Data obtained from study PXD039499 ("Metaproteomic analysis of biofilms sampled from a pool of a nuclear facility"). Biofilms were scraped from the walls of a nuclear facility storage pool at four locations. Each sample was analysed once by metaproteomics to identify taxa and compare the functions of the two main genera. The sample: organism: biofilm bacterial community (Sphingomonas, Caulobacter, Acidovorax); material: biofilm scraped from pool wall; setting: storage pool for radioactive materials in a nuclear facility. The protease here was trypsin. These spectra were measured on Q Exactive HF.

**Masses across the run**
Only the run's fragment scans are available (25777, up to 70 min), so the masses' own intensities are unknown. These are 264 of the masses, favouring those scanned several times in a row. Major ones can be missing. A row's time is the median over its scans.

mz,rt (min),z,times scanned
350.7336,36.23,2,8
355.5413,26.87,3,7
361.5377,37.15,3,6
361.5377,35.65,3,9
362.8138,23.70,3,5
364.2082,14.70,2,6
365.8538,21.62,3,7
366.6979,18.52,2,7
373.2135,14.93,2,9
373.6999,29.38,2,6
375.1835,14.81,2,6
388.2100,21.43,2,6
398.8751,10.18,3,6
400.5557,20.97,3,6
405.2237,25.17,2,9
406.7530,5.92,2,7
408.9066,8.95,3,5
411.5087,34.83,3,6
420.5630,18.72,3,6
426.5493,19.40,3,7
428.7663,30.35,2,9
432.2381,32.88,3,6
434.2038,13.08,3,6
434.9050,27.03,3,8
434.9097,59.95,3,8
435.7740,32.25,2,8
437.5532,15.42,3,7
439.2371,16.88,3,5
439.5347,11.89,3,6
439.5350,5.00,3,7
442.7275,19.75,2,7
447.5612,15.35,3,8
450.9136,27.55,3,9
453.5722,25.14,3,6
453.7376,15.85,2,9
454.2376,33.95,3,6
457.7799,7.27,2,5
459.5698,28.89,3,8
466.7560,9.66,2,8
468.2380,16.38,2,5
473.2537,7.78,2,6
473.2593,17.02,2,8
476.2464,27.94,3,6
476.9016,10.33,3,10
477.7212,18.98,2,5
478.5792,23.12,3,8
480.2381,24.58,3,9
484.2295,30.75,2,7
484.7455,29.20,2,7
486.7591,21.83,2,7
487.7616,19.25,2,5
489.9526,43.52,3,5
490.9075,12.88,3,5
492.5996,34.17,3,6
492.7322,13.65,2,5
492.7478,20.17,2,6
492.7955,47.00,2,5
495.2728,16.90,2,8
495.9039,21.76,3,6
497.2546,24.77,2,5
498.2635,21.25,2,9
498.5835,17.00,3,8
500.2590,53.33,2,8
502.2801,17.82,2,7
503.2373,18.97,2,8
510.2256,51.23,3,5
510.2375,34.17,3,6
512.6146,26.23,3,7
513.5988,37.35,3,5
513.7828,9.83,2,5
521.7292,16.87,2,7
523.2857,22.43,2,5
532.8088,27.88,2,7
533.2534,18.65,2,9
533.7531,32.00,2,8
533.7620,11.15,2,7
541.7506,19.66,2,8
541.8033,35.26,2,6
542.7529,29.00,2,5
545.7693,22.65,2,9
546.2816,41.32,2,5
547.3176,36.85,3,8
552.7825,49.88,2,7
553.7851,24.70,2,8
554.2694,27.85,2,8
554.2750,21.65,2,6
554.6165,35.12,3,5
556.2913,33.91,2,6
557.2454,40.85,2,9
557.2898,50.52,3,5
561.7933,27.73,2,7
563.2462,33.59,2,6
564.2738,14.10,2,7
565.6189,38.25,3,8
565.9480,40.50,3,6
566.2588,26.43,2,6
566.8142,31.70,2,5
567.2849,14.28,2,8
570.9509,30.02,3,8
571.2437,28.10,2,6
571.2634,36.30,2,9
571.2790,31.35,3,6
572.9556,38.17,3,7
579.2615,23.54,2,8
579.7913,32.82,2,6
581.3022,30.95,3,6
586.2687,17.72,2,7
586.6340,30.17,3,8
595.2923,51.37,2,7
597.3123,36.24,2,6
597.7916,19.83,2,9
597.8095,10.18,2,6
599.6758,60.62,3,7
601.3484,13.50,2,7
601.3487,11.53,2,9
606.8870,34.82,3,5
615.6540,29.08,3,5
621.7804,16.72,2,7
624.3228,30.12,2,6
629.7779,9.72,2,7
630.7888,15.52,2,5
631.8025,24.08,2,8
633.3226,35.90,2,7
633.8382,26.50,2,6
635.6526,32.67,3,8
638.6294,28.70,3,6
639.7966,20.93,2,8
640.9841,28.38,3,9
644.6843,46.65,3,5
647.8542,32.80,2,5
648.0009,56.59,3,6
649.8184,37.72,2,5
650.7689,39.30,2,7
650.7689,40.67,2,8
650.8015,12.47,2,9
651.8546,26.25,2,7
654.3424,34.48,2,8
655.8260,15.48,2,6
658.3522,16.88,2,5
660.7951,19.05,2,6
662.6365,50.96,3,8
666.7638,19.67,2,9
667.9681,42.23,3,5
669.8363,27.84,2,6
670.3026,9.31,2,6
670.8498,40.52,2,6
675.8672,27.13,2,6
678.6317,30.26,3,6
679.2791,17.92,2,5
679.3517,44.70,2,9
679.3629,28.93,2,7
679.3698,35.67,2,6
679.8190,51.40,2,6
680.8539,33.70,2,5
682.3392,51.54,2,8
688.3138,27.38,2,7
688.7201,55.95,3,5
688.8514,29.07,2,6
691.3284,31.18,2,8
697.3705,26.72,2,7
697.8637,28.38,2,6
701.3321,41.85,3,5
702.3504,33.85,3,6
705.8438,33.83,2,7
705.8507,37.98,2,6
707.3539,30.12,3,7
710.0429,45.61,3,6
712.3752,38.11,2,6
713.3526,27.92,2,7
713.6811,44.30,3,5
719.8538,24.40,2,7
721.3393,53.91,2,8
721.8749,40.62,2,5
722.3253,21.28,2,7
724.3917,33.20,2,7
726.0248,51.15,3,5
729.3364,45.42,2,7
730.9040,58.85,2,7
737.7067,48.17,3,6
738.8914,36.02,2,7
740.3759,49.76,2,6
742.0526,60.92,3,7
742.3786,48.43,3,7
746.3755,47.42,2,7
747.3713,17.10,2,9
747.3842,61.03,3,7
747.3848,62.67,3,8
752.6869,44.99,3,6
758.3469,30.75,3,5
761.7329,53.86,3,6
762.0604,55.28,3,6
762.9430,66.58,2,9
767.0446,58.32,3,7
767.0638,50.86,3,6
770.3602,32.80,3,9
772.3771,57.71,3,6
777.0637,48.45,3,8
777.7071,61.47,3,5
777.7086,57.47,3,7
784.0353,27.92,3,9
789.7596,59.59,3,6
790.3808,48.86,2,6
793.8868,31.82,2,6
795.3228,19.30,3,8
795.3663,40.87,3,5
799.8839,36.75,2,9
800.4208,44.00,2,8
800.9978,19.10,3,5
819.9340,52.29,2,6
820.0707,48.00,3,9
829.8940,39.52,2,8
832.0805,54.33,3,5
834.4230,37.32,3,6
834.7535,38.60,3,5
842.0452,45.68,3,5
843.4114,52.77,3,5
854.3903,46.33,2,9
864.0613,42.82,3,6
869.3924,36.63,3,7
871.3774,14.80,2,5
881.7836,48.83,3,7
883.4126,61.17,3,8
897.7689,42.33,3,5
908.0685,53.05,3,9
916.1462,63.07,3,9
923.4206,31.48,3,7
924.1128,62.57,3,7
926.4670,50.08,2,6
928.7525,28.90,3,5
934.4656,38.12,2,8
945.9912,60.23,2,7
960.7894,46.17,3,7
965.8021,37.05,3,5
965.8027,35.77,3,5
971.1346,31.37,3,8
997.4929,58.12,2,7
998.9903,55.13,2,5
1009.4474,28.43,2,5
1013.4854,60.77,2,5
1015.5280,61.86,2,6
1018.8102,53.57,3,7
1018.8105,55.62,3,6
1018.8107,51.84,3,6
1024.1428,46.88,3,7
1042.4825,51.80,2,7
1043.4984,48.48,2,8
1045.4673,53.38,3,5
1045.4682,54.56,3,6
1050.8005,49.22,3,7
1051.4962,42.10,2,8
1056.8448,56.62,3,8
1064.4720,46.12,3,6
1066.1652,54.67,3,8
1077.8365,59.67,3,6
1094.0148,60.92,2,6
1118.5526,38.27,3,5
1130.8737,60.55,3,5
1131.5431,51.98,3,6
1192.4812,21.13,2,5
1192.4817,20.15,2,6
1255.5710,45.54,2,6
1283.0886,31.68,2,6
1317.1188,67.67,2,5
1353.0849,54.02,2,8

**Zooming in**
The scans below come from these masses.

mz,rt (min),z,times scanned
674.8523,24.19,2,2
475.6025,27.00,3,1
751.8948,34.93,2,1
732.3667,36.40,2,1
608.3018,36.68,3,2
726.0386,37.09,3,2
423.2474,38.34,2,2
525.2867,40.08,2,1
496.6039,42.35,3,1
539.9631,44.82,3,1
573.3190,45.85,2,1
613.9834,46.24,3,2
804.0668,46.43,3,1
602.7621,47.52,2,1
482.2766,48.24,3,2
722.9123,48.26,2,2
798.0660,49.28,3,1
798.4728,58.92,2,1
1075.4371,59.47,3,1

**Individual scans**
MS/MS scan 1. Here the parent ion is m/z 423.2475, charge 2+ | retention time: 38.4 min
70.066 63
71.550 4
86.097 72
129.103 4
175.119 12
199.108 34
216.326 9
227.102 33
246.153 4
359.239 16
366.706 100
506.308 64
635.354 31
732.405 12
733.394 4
Candidate peptides:
#1 IPEFIAR, 0.99
Matched peaks:
m/z 175.12: y1+
m/z 246.15: y2+
m/z 359.24: y3+
m/z 506.31: y4+
m/z 635.35: y5+
m/z 732.41: y6+
m/z 366.71: y6++
m/z 199.11: internal PE-CO
m/z 227.10: internal PE
m/z 70.07: immonium P
m/z 86.10: immonium L/I

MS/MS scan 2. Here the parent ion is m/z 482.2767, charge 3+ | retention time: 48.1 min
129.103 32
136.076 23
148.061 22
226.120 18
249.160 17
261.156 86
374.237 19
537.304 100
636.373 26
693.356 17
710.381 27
Candidate peptides:
#1 TPGQVLNVVYLNK, 0.70
#2 SPGQVLNIVYLNK, 0.20
The fragments do not clearly separate these candidates.
Matched peaks, assuming the first:
m/z 261.16: y2+
m/z 374.24: y3+
m/z 537.30: y4+
m/z 636.37: y5+
m/z 710.38: b7+
m/z 129.10: y1-H2O+
m/z 693.36: b7-NH3+
m/z 136.08: immonium Y

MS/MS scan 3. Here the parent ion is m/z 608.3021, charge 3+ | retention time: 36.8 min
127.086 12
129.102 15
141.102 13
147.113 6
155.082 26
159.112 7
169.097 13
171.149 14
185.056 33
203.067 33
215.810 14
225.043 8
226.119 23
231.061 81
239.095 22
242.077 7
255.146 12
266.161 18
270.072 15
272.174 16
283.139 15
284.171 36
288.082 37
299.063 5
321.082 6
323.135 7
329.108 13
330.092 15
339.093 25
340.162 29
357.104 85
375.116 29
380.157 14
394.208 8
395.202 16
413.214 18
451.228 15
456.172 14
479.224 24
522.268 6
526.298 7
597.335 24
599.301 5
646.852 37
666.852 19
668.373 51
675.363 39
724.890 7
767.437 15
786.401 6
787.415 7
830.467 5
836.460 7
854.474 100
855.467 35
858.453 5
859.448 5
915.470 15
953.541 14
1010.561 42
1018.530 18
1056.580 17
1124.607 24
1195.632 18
Candidate peptides:
#1 DDGSVGPANGVSVAAIEHK, 0.99
Matched peaks:
m/z 147.11: y1+
m/z 284.17: y2+
m/z 413.21: y3+
m/z 526.30: y4+
m/z 597.34: y5+
m/z 668.37: y6+
m/z 767.44: y7+
m/z 854.47: y8+
m/z 953.54: y9+
m/z 1010.56: y10+
m/z 1124.61: y11+
m/z 1195.63: y12+
m/z 646.85: y13++
m/z 675.36: y14++
m/z 724.89: y15++
m/z 231.06: b2+
m/z 288.08: b3+
m/z 375.12: b4+
m/z 129.10: y1-H2O+
m/z 266.16: y2-H2O+
m/z 395.20: y3-H2O+
m/z 836.46: y8-H2O+
m/z 666.85: y14-NH3++
m/z 270.07: b3-H2O+
m/z 357.10: b4-H2O+
m/z 456.17: b5-H2O+
m/z 203.07: a2+
m/z 127.09: internal GP-CO
m/z 141.10: internal PA-CO
m/z 155.08: internal GP
m/z 169.10: internal PA
m/z 226.12: internal GPA
m/z 283.14: internal PAN
m/z 340.16: internal GPAN
m/z 451.23: internal AIEH

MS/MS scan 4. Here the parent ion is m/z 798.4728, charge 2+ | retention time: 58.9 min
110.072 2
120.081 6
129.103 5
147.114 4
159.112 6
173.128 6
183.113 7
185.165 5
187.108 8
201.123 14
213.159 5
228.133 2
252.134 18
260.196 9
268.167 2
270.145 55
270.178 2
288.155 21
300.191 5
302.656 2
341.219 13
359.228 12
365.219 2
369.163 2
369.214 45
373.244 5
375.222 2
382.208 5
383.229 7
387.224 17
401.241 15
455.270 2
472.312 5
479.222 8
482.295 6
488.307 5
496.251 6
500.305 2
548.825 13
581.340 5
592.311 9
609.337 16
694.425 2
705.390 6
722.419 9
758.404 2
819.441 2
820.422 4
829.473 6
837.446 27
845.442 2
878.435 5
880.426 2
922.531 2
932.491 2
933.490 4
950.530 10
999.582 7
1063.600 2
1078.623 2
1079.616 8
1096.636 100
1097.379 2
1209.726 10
Candidate peptides:
#1 VTSVIPGLNNIIDIK, 0.99
Matched peaks:
m/z 147.11: y1+
m/z 260.20: y2+
m/z 375.22: y3+
m/z 488.31: y4+
m/z 829.47: y7+
m/z 999.58: y9+
m/z 1096.64: y10+
m/z 548.83: y10++
m/z 1209.73: y11+
m/z 201.12: b2+
m/z 288.16: b3+
m/z 387.22: b4+
m/z 500.31: b5+
m/z 129.10: y1-H2O+
m/z 1078.62: y10-H2O+
m/z 1079.62: y10-NH3+
m/z 183.11: b2-H2O+
m/z 270.15: b3-H2O+
m/z 369.21: b4-H2O+
m/z 482.30: b5-H2O+
m/z 173.13: a2+
m/z 359.23: a4+
m/z 472.31: a5+
m/z 159.11: internal SV-CO
m/z 185.17: internal VI-CO
m/z 187.11: internal SV
m/z 213.16: internal VI
m/z 228.13: internal LN
m/z 268.17: internal IPG
m/z 300.19: internal SVI
m/z 341.22: internal NII
m/z 382.21: internal PGLN
m/z 401.24: internal TSVI
m/z 496.25: internal PGLNN
m/z 609.34: internal PGLNNI

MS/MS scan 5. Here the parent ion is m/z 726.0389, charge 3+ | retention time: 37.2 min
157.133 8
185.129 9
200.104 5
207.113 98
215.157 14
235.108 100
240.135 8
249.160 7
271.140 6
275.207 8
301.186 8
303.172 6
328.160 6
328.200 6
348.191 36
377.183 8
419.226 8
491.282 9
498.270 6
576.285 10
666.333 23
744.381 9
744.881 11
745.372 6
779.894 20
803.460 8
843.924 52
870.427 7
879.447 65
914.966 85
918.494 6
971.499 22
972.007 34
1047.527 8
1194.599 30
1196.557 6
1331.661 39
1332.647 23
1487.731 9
Candidate peptides:
#1 AYIAAGAAGVHFEDQLASEKK, 0.99
Matched peaks:
m/z 275.21: y2+
m/z 491.28: y4+
m/z 803.46: y7+
m/z 918.49: y8+
m/z 1047.53: y9+
m/z 1194.60: y10+
m/z 1331.66: y11+
m/z 666.33: y11++
m/z 1487.73: y13+
m/z 744.38: y13++
m/z 779.89: y14++
m/z 843.92: y16++
m/z 879.45: y17++
m/z 914.97: y18++
m/z 971.50: y19++
m/z 235.11: b2+
m/z 348.19: b3+
m/z 419.23: b4+
m/z 870.43: y17-H2O++
m/z 207.11: a2+
m/z 157.13: internal IA-CO
m/z 185.13: internal IA
m/z 200.10: internal AAG
m/z 271.14: internal AAGA
m/z 744.88: y13++ iso1
m/z 972.01: y19++ iso1

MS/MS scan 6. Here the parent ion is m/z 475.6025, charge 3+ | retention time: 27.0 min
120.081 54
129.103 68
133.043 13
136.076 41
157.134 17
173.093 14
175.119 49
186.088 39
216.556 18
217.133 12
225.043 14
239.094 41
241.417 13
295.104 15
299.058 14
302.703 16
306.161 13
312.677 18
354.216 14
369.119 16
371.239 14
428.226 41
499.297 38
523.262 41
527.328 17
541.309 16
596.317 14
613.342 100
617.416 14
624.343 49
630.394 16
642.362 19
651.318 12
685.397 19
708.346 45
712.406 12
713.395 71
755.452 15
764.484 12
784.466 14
Candidate peptides:
#1 RGDVITAVNGAPVR, 0.99
Matched peaks:
m/z 175.12: y1+
m/z 371.24: y3+
m/z 499.30: y5+
m/z 613.34: y6+
m/z 712.41: y7+
m/z 428.23: b4+
m/z 541.31: b5+
m/z 642.36: b6+
m/z 713.40: b7+
m/z 354.22: y3-NH3+
m/z 596.32: y6-NH3+
m/z 624.34: b6-H2O+
m/z 312.68: b6-H2O++
m/z 685.40: a7+
m/z 173.09: internal TA

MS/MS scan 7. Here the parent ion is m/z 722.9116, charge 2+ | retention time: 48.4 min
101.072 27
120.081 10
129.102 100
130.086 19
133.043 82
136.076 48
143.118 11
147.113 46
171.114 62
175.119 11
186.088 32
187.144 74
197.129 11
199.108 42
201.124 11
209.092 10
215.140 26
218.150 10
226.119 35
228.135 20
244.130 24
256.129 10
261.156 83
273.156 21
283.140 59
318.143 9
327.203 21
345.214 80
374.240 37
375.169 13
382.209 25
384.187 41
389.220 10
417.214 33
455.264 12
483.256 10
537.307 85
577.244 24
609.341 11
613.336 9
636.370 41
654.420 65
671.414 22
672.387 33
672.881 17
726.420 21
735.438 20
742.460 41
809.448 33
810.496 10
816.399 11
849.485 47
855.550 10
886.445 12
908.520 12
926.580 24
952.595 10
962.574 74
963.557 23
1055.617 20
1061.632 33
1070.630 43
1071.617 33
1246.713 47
Candidate peptides:
#1 TPGQVLNVVYLNK, 0.99
Matched peaks:
m/z 147.11: y1+
m/z 261.16: y2+
m/z 374.24: y3+
m/z 537.31: y4+
m/z 636.37: y5+
m/z 735.44: y6+
m/z 849.49: y7+
m/z 962.57: y8+
m/z 1061.63: y9+
m/z 1246.71: y11+
m/z 672.39: y12++
m/z 199.11: b2+
m/z 256.13: b3+
m/z 384.19: b4+
m/z 483.26: b5+
m/z 809.45: b8+
m/z 908.52: b9+
m/z 129.10: y1-H2O+
m/z 130.09: y1-NH3+
m/z 244.13: y2-NH3+
m/z 171.11: a2+
m/z 228.14: a3+
m/z 455.26: a5+
m/z 186.09: internal GQ
m/z 283.14: internal PGQ
m/z 327.20: internal VLN
m/z 382.21: internal PGQV
m/z 101.07: immonium Q
m/z 136.08: immonium Y

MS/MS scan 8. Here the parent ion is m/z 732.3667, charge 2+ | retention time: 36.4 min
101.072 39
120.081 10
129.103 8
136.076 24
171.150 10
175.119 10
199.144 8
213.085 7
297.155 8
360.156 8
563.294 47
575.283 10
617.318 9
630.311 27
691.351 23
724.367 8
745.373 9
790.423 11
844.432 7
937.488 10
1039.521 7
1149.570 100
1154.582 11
Candidate peptides:
#1 VSQPDFVQPYQR, 0.99
Matched peaks:
m/z 175.12: y1+
m/z 563.29: y4+
m/z 691.35: y5+
m/z 790.42: y6+
m/z 937.49: y7+
m/z 1149.57: y9+
m/z 575.28: y9++
m/z 630.31: y10-H2O++
m/z 297.16: b3-H2O+
m/z 213.09: internal PD
m/z 360.16: internal PDF
m/z 101.07: immonium Q
m/z 120.08: immonium F
m/z 136.08: immonium Y

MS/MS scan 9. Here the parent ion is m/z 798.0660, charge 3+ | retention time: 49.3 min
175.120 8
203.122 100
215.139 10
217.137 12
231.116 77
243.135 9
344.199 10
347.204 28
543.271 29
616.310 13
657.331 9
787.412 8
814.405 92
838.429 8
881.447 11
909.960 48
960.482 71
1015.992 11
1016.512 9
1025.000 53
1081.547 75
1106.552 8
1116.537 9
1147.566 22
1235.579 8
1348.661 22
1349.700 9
Candidate peptides:
#1 VMLETGSTFILDRDPTPGDATR, 0.99
Matched peaks:
m/z 175.12: y1+
m/z 347.20: y3+
m/z 616.31: y6+
m/z 814.41: y8+
m/z 543.27: y10++
m/z 657.33: y12++
m/z 787.41: y14++
m/z 881.45: y16++
m/z 909.96: y17++
m/z 960.48: y18++
m/z 1025.00: y19++
m/z 1081.55: y20++
m/z 231.12: b2+
m/z 344.20: b3+
m/z 838.43: b15++
m/z 1015.99: y19-H2O++
m/z 203.12: a2+
m/z 215.14: internal LE-CO
m/z 243.14: internal LE

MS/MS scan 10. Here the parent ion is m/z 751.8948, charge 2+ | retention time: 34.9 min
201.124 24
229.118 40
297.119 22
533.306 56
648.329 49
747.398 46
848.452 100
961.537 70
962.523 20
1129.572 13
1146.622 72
Candidate peptides:
#1 VEQGQLTVDGSLTR, 0.99
Matched peaks:
m/z 533.31: y5+
m/z 648.33: y6+
m/z 747.40: y7+
m/z 848.45: y8+
m/z 961.54: y9+
m/z 1146.62: y11+
m/z 229.12: b2+
m/z 1129.57: y11-NH3+
m/z 201.12: a2+

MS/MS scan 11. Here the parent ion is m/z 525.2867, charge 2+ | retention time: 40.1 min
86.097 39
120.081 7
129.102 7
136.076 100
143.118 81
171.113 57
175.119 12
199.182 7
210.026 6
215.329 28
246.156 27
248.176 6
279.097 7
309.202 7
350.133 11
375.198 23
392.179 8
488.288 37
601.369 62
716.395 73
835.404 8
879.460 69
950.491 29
Candidate peptides:
#1 VAYDLIEAR, 0.99
Matched peaks:
m/z 175.12: y1+
m/z 246.16: y2+
m/z 375.20: y3+
m/z 488.29: y4+
m/z 601.37: y5+
m/z 716.40: y6+
m/z 879.46: y7+
m/z 950.49: y8+
m/z 171.11: b2+
m/z 143.12: a2+
m/z 279.10: internal YD
m/z 350.13: internal AYD
m/z 86.10: immonium L/I
m/z 136.08: immonium Y

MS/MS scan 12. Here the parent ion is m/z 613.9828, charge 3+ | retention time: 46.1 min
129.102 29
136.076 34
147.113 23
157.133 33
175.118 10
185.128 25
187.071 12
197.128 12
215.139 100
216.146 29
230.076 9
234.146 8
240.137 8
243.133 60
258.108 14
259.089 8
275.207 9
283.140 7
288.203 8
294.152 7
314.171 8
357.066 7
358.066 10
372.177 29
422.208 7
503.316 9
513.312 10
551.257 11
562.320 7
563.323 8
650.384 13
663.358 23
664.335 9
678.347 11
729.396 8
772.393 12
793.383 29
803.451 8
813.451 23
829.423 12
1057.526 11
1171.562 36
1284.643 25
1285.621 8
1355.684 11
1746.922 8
Candidate peptides:
#1 LEEIALNDEYFVEKK, 0.99
Matched peaks:
m/z 147.11: y1+
m/z 275.21: y2+
m/z 503.32: y4+
m/z 650.38: y5+
m/z 813.45: y6+
m/z 1057.53: y8+
m/z 1171.56: y9+
m/z 1284.64: y10+
m/z 1355.68: y11+
m/z 678.35: y11++
m/z 243.13: b2+
m/z 372.18: b3+
m/z 129.10: y1-H2O+
m/z 215.14: a2+
m/z 157.13: internal IA-CO
m/z 185.13: internal IA
m/z 230.08: internal ND
m/z 314.17: internal EIA
m/z 136.08: immonium Y

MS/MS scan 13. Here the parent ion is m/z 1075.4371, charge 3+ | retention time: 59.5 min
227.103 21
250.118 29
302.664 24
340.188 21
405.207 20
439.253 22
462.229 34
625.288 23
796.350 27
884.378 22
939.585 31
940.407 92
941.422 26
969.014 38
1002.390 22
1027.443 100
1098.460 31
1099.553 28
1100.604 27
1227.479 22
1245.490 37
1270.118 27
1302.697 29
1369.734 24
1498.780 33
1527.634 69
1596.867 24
Candidate peptides: no peptide assigned

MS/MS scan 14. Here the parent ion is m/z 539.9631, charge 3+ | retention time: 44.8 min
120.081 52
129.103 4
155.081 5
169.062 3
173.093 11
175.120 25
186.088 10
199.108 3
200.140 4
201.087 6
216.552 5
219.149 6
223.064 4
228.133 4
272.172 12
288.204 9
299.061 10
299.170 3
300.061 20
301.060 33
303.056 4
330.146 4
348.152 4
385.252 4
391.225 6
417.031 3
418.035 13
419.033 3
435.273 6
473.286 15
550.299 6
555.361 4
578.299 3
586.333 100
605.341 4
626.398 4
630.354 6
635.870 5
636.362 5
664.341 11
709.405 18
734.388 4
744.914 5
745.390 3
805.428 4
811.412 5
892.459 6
Candidate peptides:
#1 EAFVPEALRPVAYR, 0.99
Matched peaks:
m/z 175.12: y1+
m/z 605.34: y5+
m/z 473.29: y8++
m/z 586.33: y10++
m/z 635.87: y11++
m/z 709.41: y12++
m/z 744.91: y13++
m/z 201.09: b2+
m/z 348.15: b3+
m/z 330.15: b3-H2O+
m/z 173.09: a2+
m/z 120.08: immonium F

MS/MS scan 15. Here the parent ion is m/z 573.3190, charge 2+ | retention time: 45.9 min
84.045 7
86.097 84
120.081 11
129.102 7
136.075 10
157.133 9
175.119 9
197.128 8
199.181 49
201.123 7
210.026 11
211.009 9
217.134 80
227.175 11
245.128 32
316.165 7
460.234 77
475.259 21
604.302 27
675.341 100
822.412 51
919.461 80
Candidate peptides:
#1 ILPFAESVGGR, 0.99
Matched peaks:
m/z 175.12: y1+
m/z 475.26: y5+
m/z 604.30: y6+
m/z 675.34: y7+
m/z 822.41: y8+
m/z 919.46: y9+
m/z 460.23: y9++
m/z 227.18: b2+
m/z 199.18: a2+
m/z 217.13: internal PF-CO
m/z 245.13: internal PF
m/z 316.17: internal PFA
m/z 84.05: immonium E-H2O
m/z 86.10: immonium L/I
m/z 120.08: immonium F

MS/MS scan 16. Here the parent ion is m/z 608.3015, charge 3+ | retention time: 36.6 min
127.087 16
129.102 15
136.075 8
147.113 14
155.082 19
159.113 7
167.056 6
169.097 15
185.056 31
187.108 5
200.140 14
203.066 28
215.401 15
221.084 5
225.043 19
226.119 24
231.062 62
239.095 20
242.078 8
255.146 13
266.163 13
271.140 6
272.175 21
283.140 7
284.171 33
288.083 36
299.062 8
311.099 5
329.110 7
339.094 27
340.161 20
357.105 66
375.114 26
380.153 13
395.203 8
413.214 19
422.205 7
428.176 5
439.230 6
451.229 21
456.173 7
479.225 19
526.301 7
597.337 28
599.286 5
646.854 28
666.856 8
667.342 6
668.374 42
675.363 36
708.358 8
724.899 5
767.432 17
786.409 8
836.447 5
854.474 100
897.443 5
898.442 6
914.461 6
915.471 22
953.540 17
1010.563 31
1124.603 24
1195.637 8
Same precursor as scan 3 and at about the same time. Shared peaks include scan 3's y8+, y9+, y10+, y11+, y12+, y13++, y14++ and y15++.
Candidate peptides:
#1 DDGSVGPANGVSVAAIEHK, 0.99
Matched peaks:
m/z 147.11: y1+
m/z 284.17: y2+
m/z 413.21: y3+
m/z 526.30: y4+
m/z 597.34: y5+
m/z 668.37: y6+
m/z 767.43: y7+
m/z 854.47: y8+
m/z 953.54: y9+
m/z 1010.56: y10+
m/z 1124.60: y11+
m/z 1195.64: y12+
m/z 646.85: y13++
m/z 675.36: y14++
m/z 724.90: y15++
m/z 231.06: b2+
m/z 288.08: b3+
m/z 375.11: b4+
m/z 129.10: y1-H2O+
m/z 266.16: y2-H2O+
m/z 395.20: y3-H2O+
m/z 666.86: y14-NH3++
m/z 357.11: b4-H2O+
m/z 456.17: b5-H2O+
m/z 203.07: a2+
m/z 127.09: internal GP-CO
m/z 155.08: internal GP
m/z 159.11: internal SV-CO
m/z 169.10: internal PA
m/z 187.11: internal SV
m/z 226.12: internal GPA
m/z 271.14: internal NGV
m/z 283.14: internal PAN
m/z 340.16: internal GPAN
m/z 439.23: internal PANGV
m/z 451.23: internal AIEH

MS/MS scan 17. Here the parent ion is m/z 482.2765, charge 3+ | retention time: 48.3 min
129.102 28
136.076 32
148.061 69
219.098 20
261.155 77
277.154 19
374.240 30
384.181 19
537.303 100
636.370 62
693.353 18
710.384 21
The same neutral mass as scan 7, in a different charge state and at about the same time. Recurring here: scan 7's y2+, y3+, y4+ and y5+.
Candidate peptides:
#1 TPGQVLNVVYLNK, 0.90
#2 SPGQVLNIVYLNK, 0.10
The fragments do not clearly separate these candidates.
Matched peaks, assuming the first:
m/z 261.16: y2+
m/z 374.24: y3+
m/z 537.30: y4+
m/z 636.37: y5+
m/z 710.38: b7+
m/z 129.10: y1-H2O+
m/z 693.35: b7-NH3+
m/z 277.15: internal YL
m/z 136.08: immonium Y

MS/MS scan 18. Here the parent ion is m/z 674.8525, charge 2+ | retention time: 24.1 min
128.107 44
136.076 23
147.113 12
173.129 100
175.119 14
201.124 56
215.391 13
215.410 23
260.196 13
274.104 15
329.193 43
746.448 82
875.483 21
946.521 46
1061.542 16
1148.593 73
Candidate peptides:
#1 VTSDAESGQTIIK, 0.99
Matched peaks:
m/z 147.11: y1+
m/z 260.20: y2+
m/z 746.45: y7+
m/z 875.48: y8+
m/z 946.52: y9+
m/z 1061.54: y10+
m/z 201.12: b2+
m/z 173.13: a2+
m/z 274.10: internal SDA

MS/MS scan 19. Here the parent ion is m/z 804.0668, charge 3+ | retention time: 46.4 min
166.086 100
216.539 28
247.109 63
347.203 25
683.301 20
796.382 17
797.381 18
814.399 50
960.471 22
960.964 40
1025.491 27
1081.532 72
Candidate peptides:
#1 VM[Oxidation]LETGSTFILDRDPTPGDATR picked at isotope +2, 0.60
Matched peaks:
m/z 347.20: y3+
m/z 814.40: y8+
m/z 960.47: y18++
m/z 1081.53: y20++
m/z 247.11: b2+
m/z 797.38: precursor-H2O+++

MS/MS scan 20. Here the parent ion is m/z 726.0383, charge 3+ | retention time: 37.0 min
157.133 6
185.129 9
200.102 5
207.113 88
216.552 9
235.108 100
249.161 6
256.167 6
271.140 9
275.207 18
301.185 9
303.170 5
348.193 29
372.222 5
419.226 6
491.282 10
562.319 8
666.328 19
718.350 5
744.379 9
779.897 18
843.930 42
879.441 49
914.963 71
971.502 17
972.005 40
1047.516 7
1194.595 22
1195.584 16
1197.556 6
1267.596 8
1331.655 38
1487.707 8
The same precursor as scan 5 and at about the same time. Recurring here: scan 5's y11+, y11++, y13++, y14++, y16++, y17++, y18++ and y19++.
Candidate peptides:
#1 AYIAAGAAGVHFEDQLASEKK, 0.99
Matched peaks:
m/z 275.21: y2+
m/z 491.28: y4+
m/z 562.32: y5+
m/z 1047.52: y9+
m/z 1194.60: y10+
m/z 1331.66: y11+
m/z 666.33: y11++
m/z 744.38: y13++
m/z 779.90: y14++
m/z 843.93: y16++
m/z 879.44: y17++
m/z 914.96: y18++
m/z 971.50: y19++
m/z 235.11: b2+
m/z 348.19: b3+
m/z 419.23: b4+
m/z 207.11: a2+
m/z 157.13: internal IA-CO
m/z 185.13: internal IA
m/z 200.10: internal AAG
m/z 256.17: internal IAA
m/z 271.14: internal AAGA
m/z 972.01: y19++ iso1

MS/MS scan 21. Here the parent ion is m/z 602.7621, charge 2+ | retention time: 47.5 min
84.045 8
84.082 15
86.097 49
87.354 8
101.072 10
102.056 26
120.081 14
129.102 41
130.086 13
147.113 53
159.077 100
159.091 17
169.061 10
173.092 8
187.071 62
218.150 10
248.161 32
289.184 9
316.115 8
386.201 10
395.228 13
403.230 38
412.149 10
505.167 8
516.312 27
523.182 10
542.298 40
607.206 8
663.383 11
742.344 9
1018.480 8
Candidate peptides: no reliable match

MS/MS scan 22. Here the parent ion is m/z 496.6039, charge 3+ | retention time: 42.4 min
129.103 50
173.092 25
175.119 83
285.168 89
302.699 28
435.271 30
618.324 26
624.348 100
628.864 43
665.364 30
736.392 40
Candidate peptides:
#1 RGAPLEQATEIFR, 0.99
Matched peaks:
m/z 175.12: y1+
m/z 435.27: y3+
m/z 665.36: y5+
m/z 285.17: b3+
m/z 624.35: b6+
m/z 173.09: internal AT

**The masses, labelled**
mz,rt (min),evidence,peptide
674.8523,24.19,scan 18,VTSDAESGQTIIK
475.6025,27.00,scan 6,RGDVITAVNGAPVR
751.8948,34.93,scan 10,VEQGQLTVDGSLTR
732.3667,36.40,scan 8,VSQPDFVQPYQR
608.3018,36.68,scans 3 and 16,DDGSVGPANGVSVAAIEHK
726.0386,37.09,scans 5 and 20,AYIAAGAAGVHFEDQLASEKK
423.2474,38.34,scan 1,IPEFIAR
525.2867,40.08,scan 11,VAYDLIEAR
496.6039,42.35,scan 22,RGAPLEQATEIFR
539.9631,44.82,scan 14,EAFVPEALRPVAYR
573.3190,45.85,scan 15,ILPFAESVGGR
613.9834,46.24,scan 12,LEEIALNDEYFVEKK
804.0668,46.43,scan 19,VM[Oxidation]LETGSTFILDRDPTPGDATR picked at isotope +2 (uncertain)
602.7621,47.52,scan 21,not assigned
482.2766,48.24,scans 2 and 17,TPGQVLNVVYLNK
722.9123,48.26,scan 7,TPGQVLNVVYLNK
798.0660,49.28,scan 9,VMLETGSTFILDRDPTPGDATR
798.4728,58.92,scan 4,VTSVIPGLNNIIDIK
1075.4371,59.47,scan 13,not assigned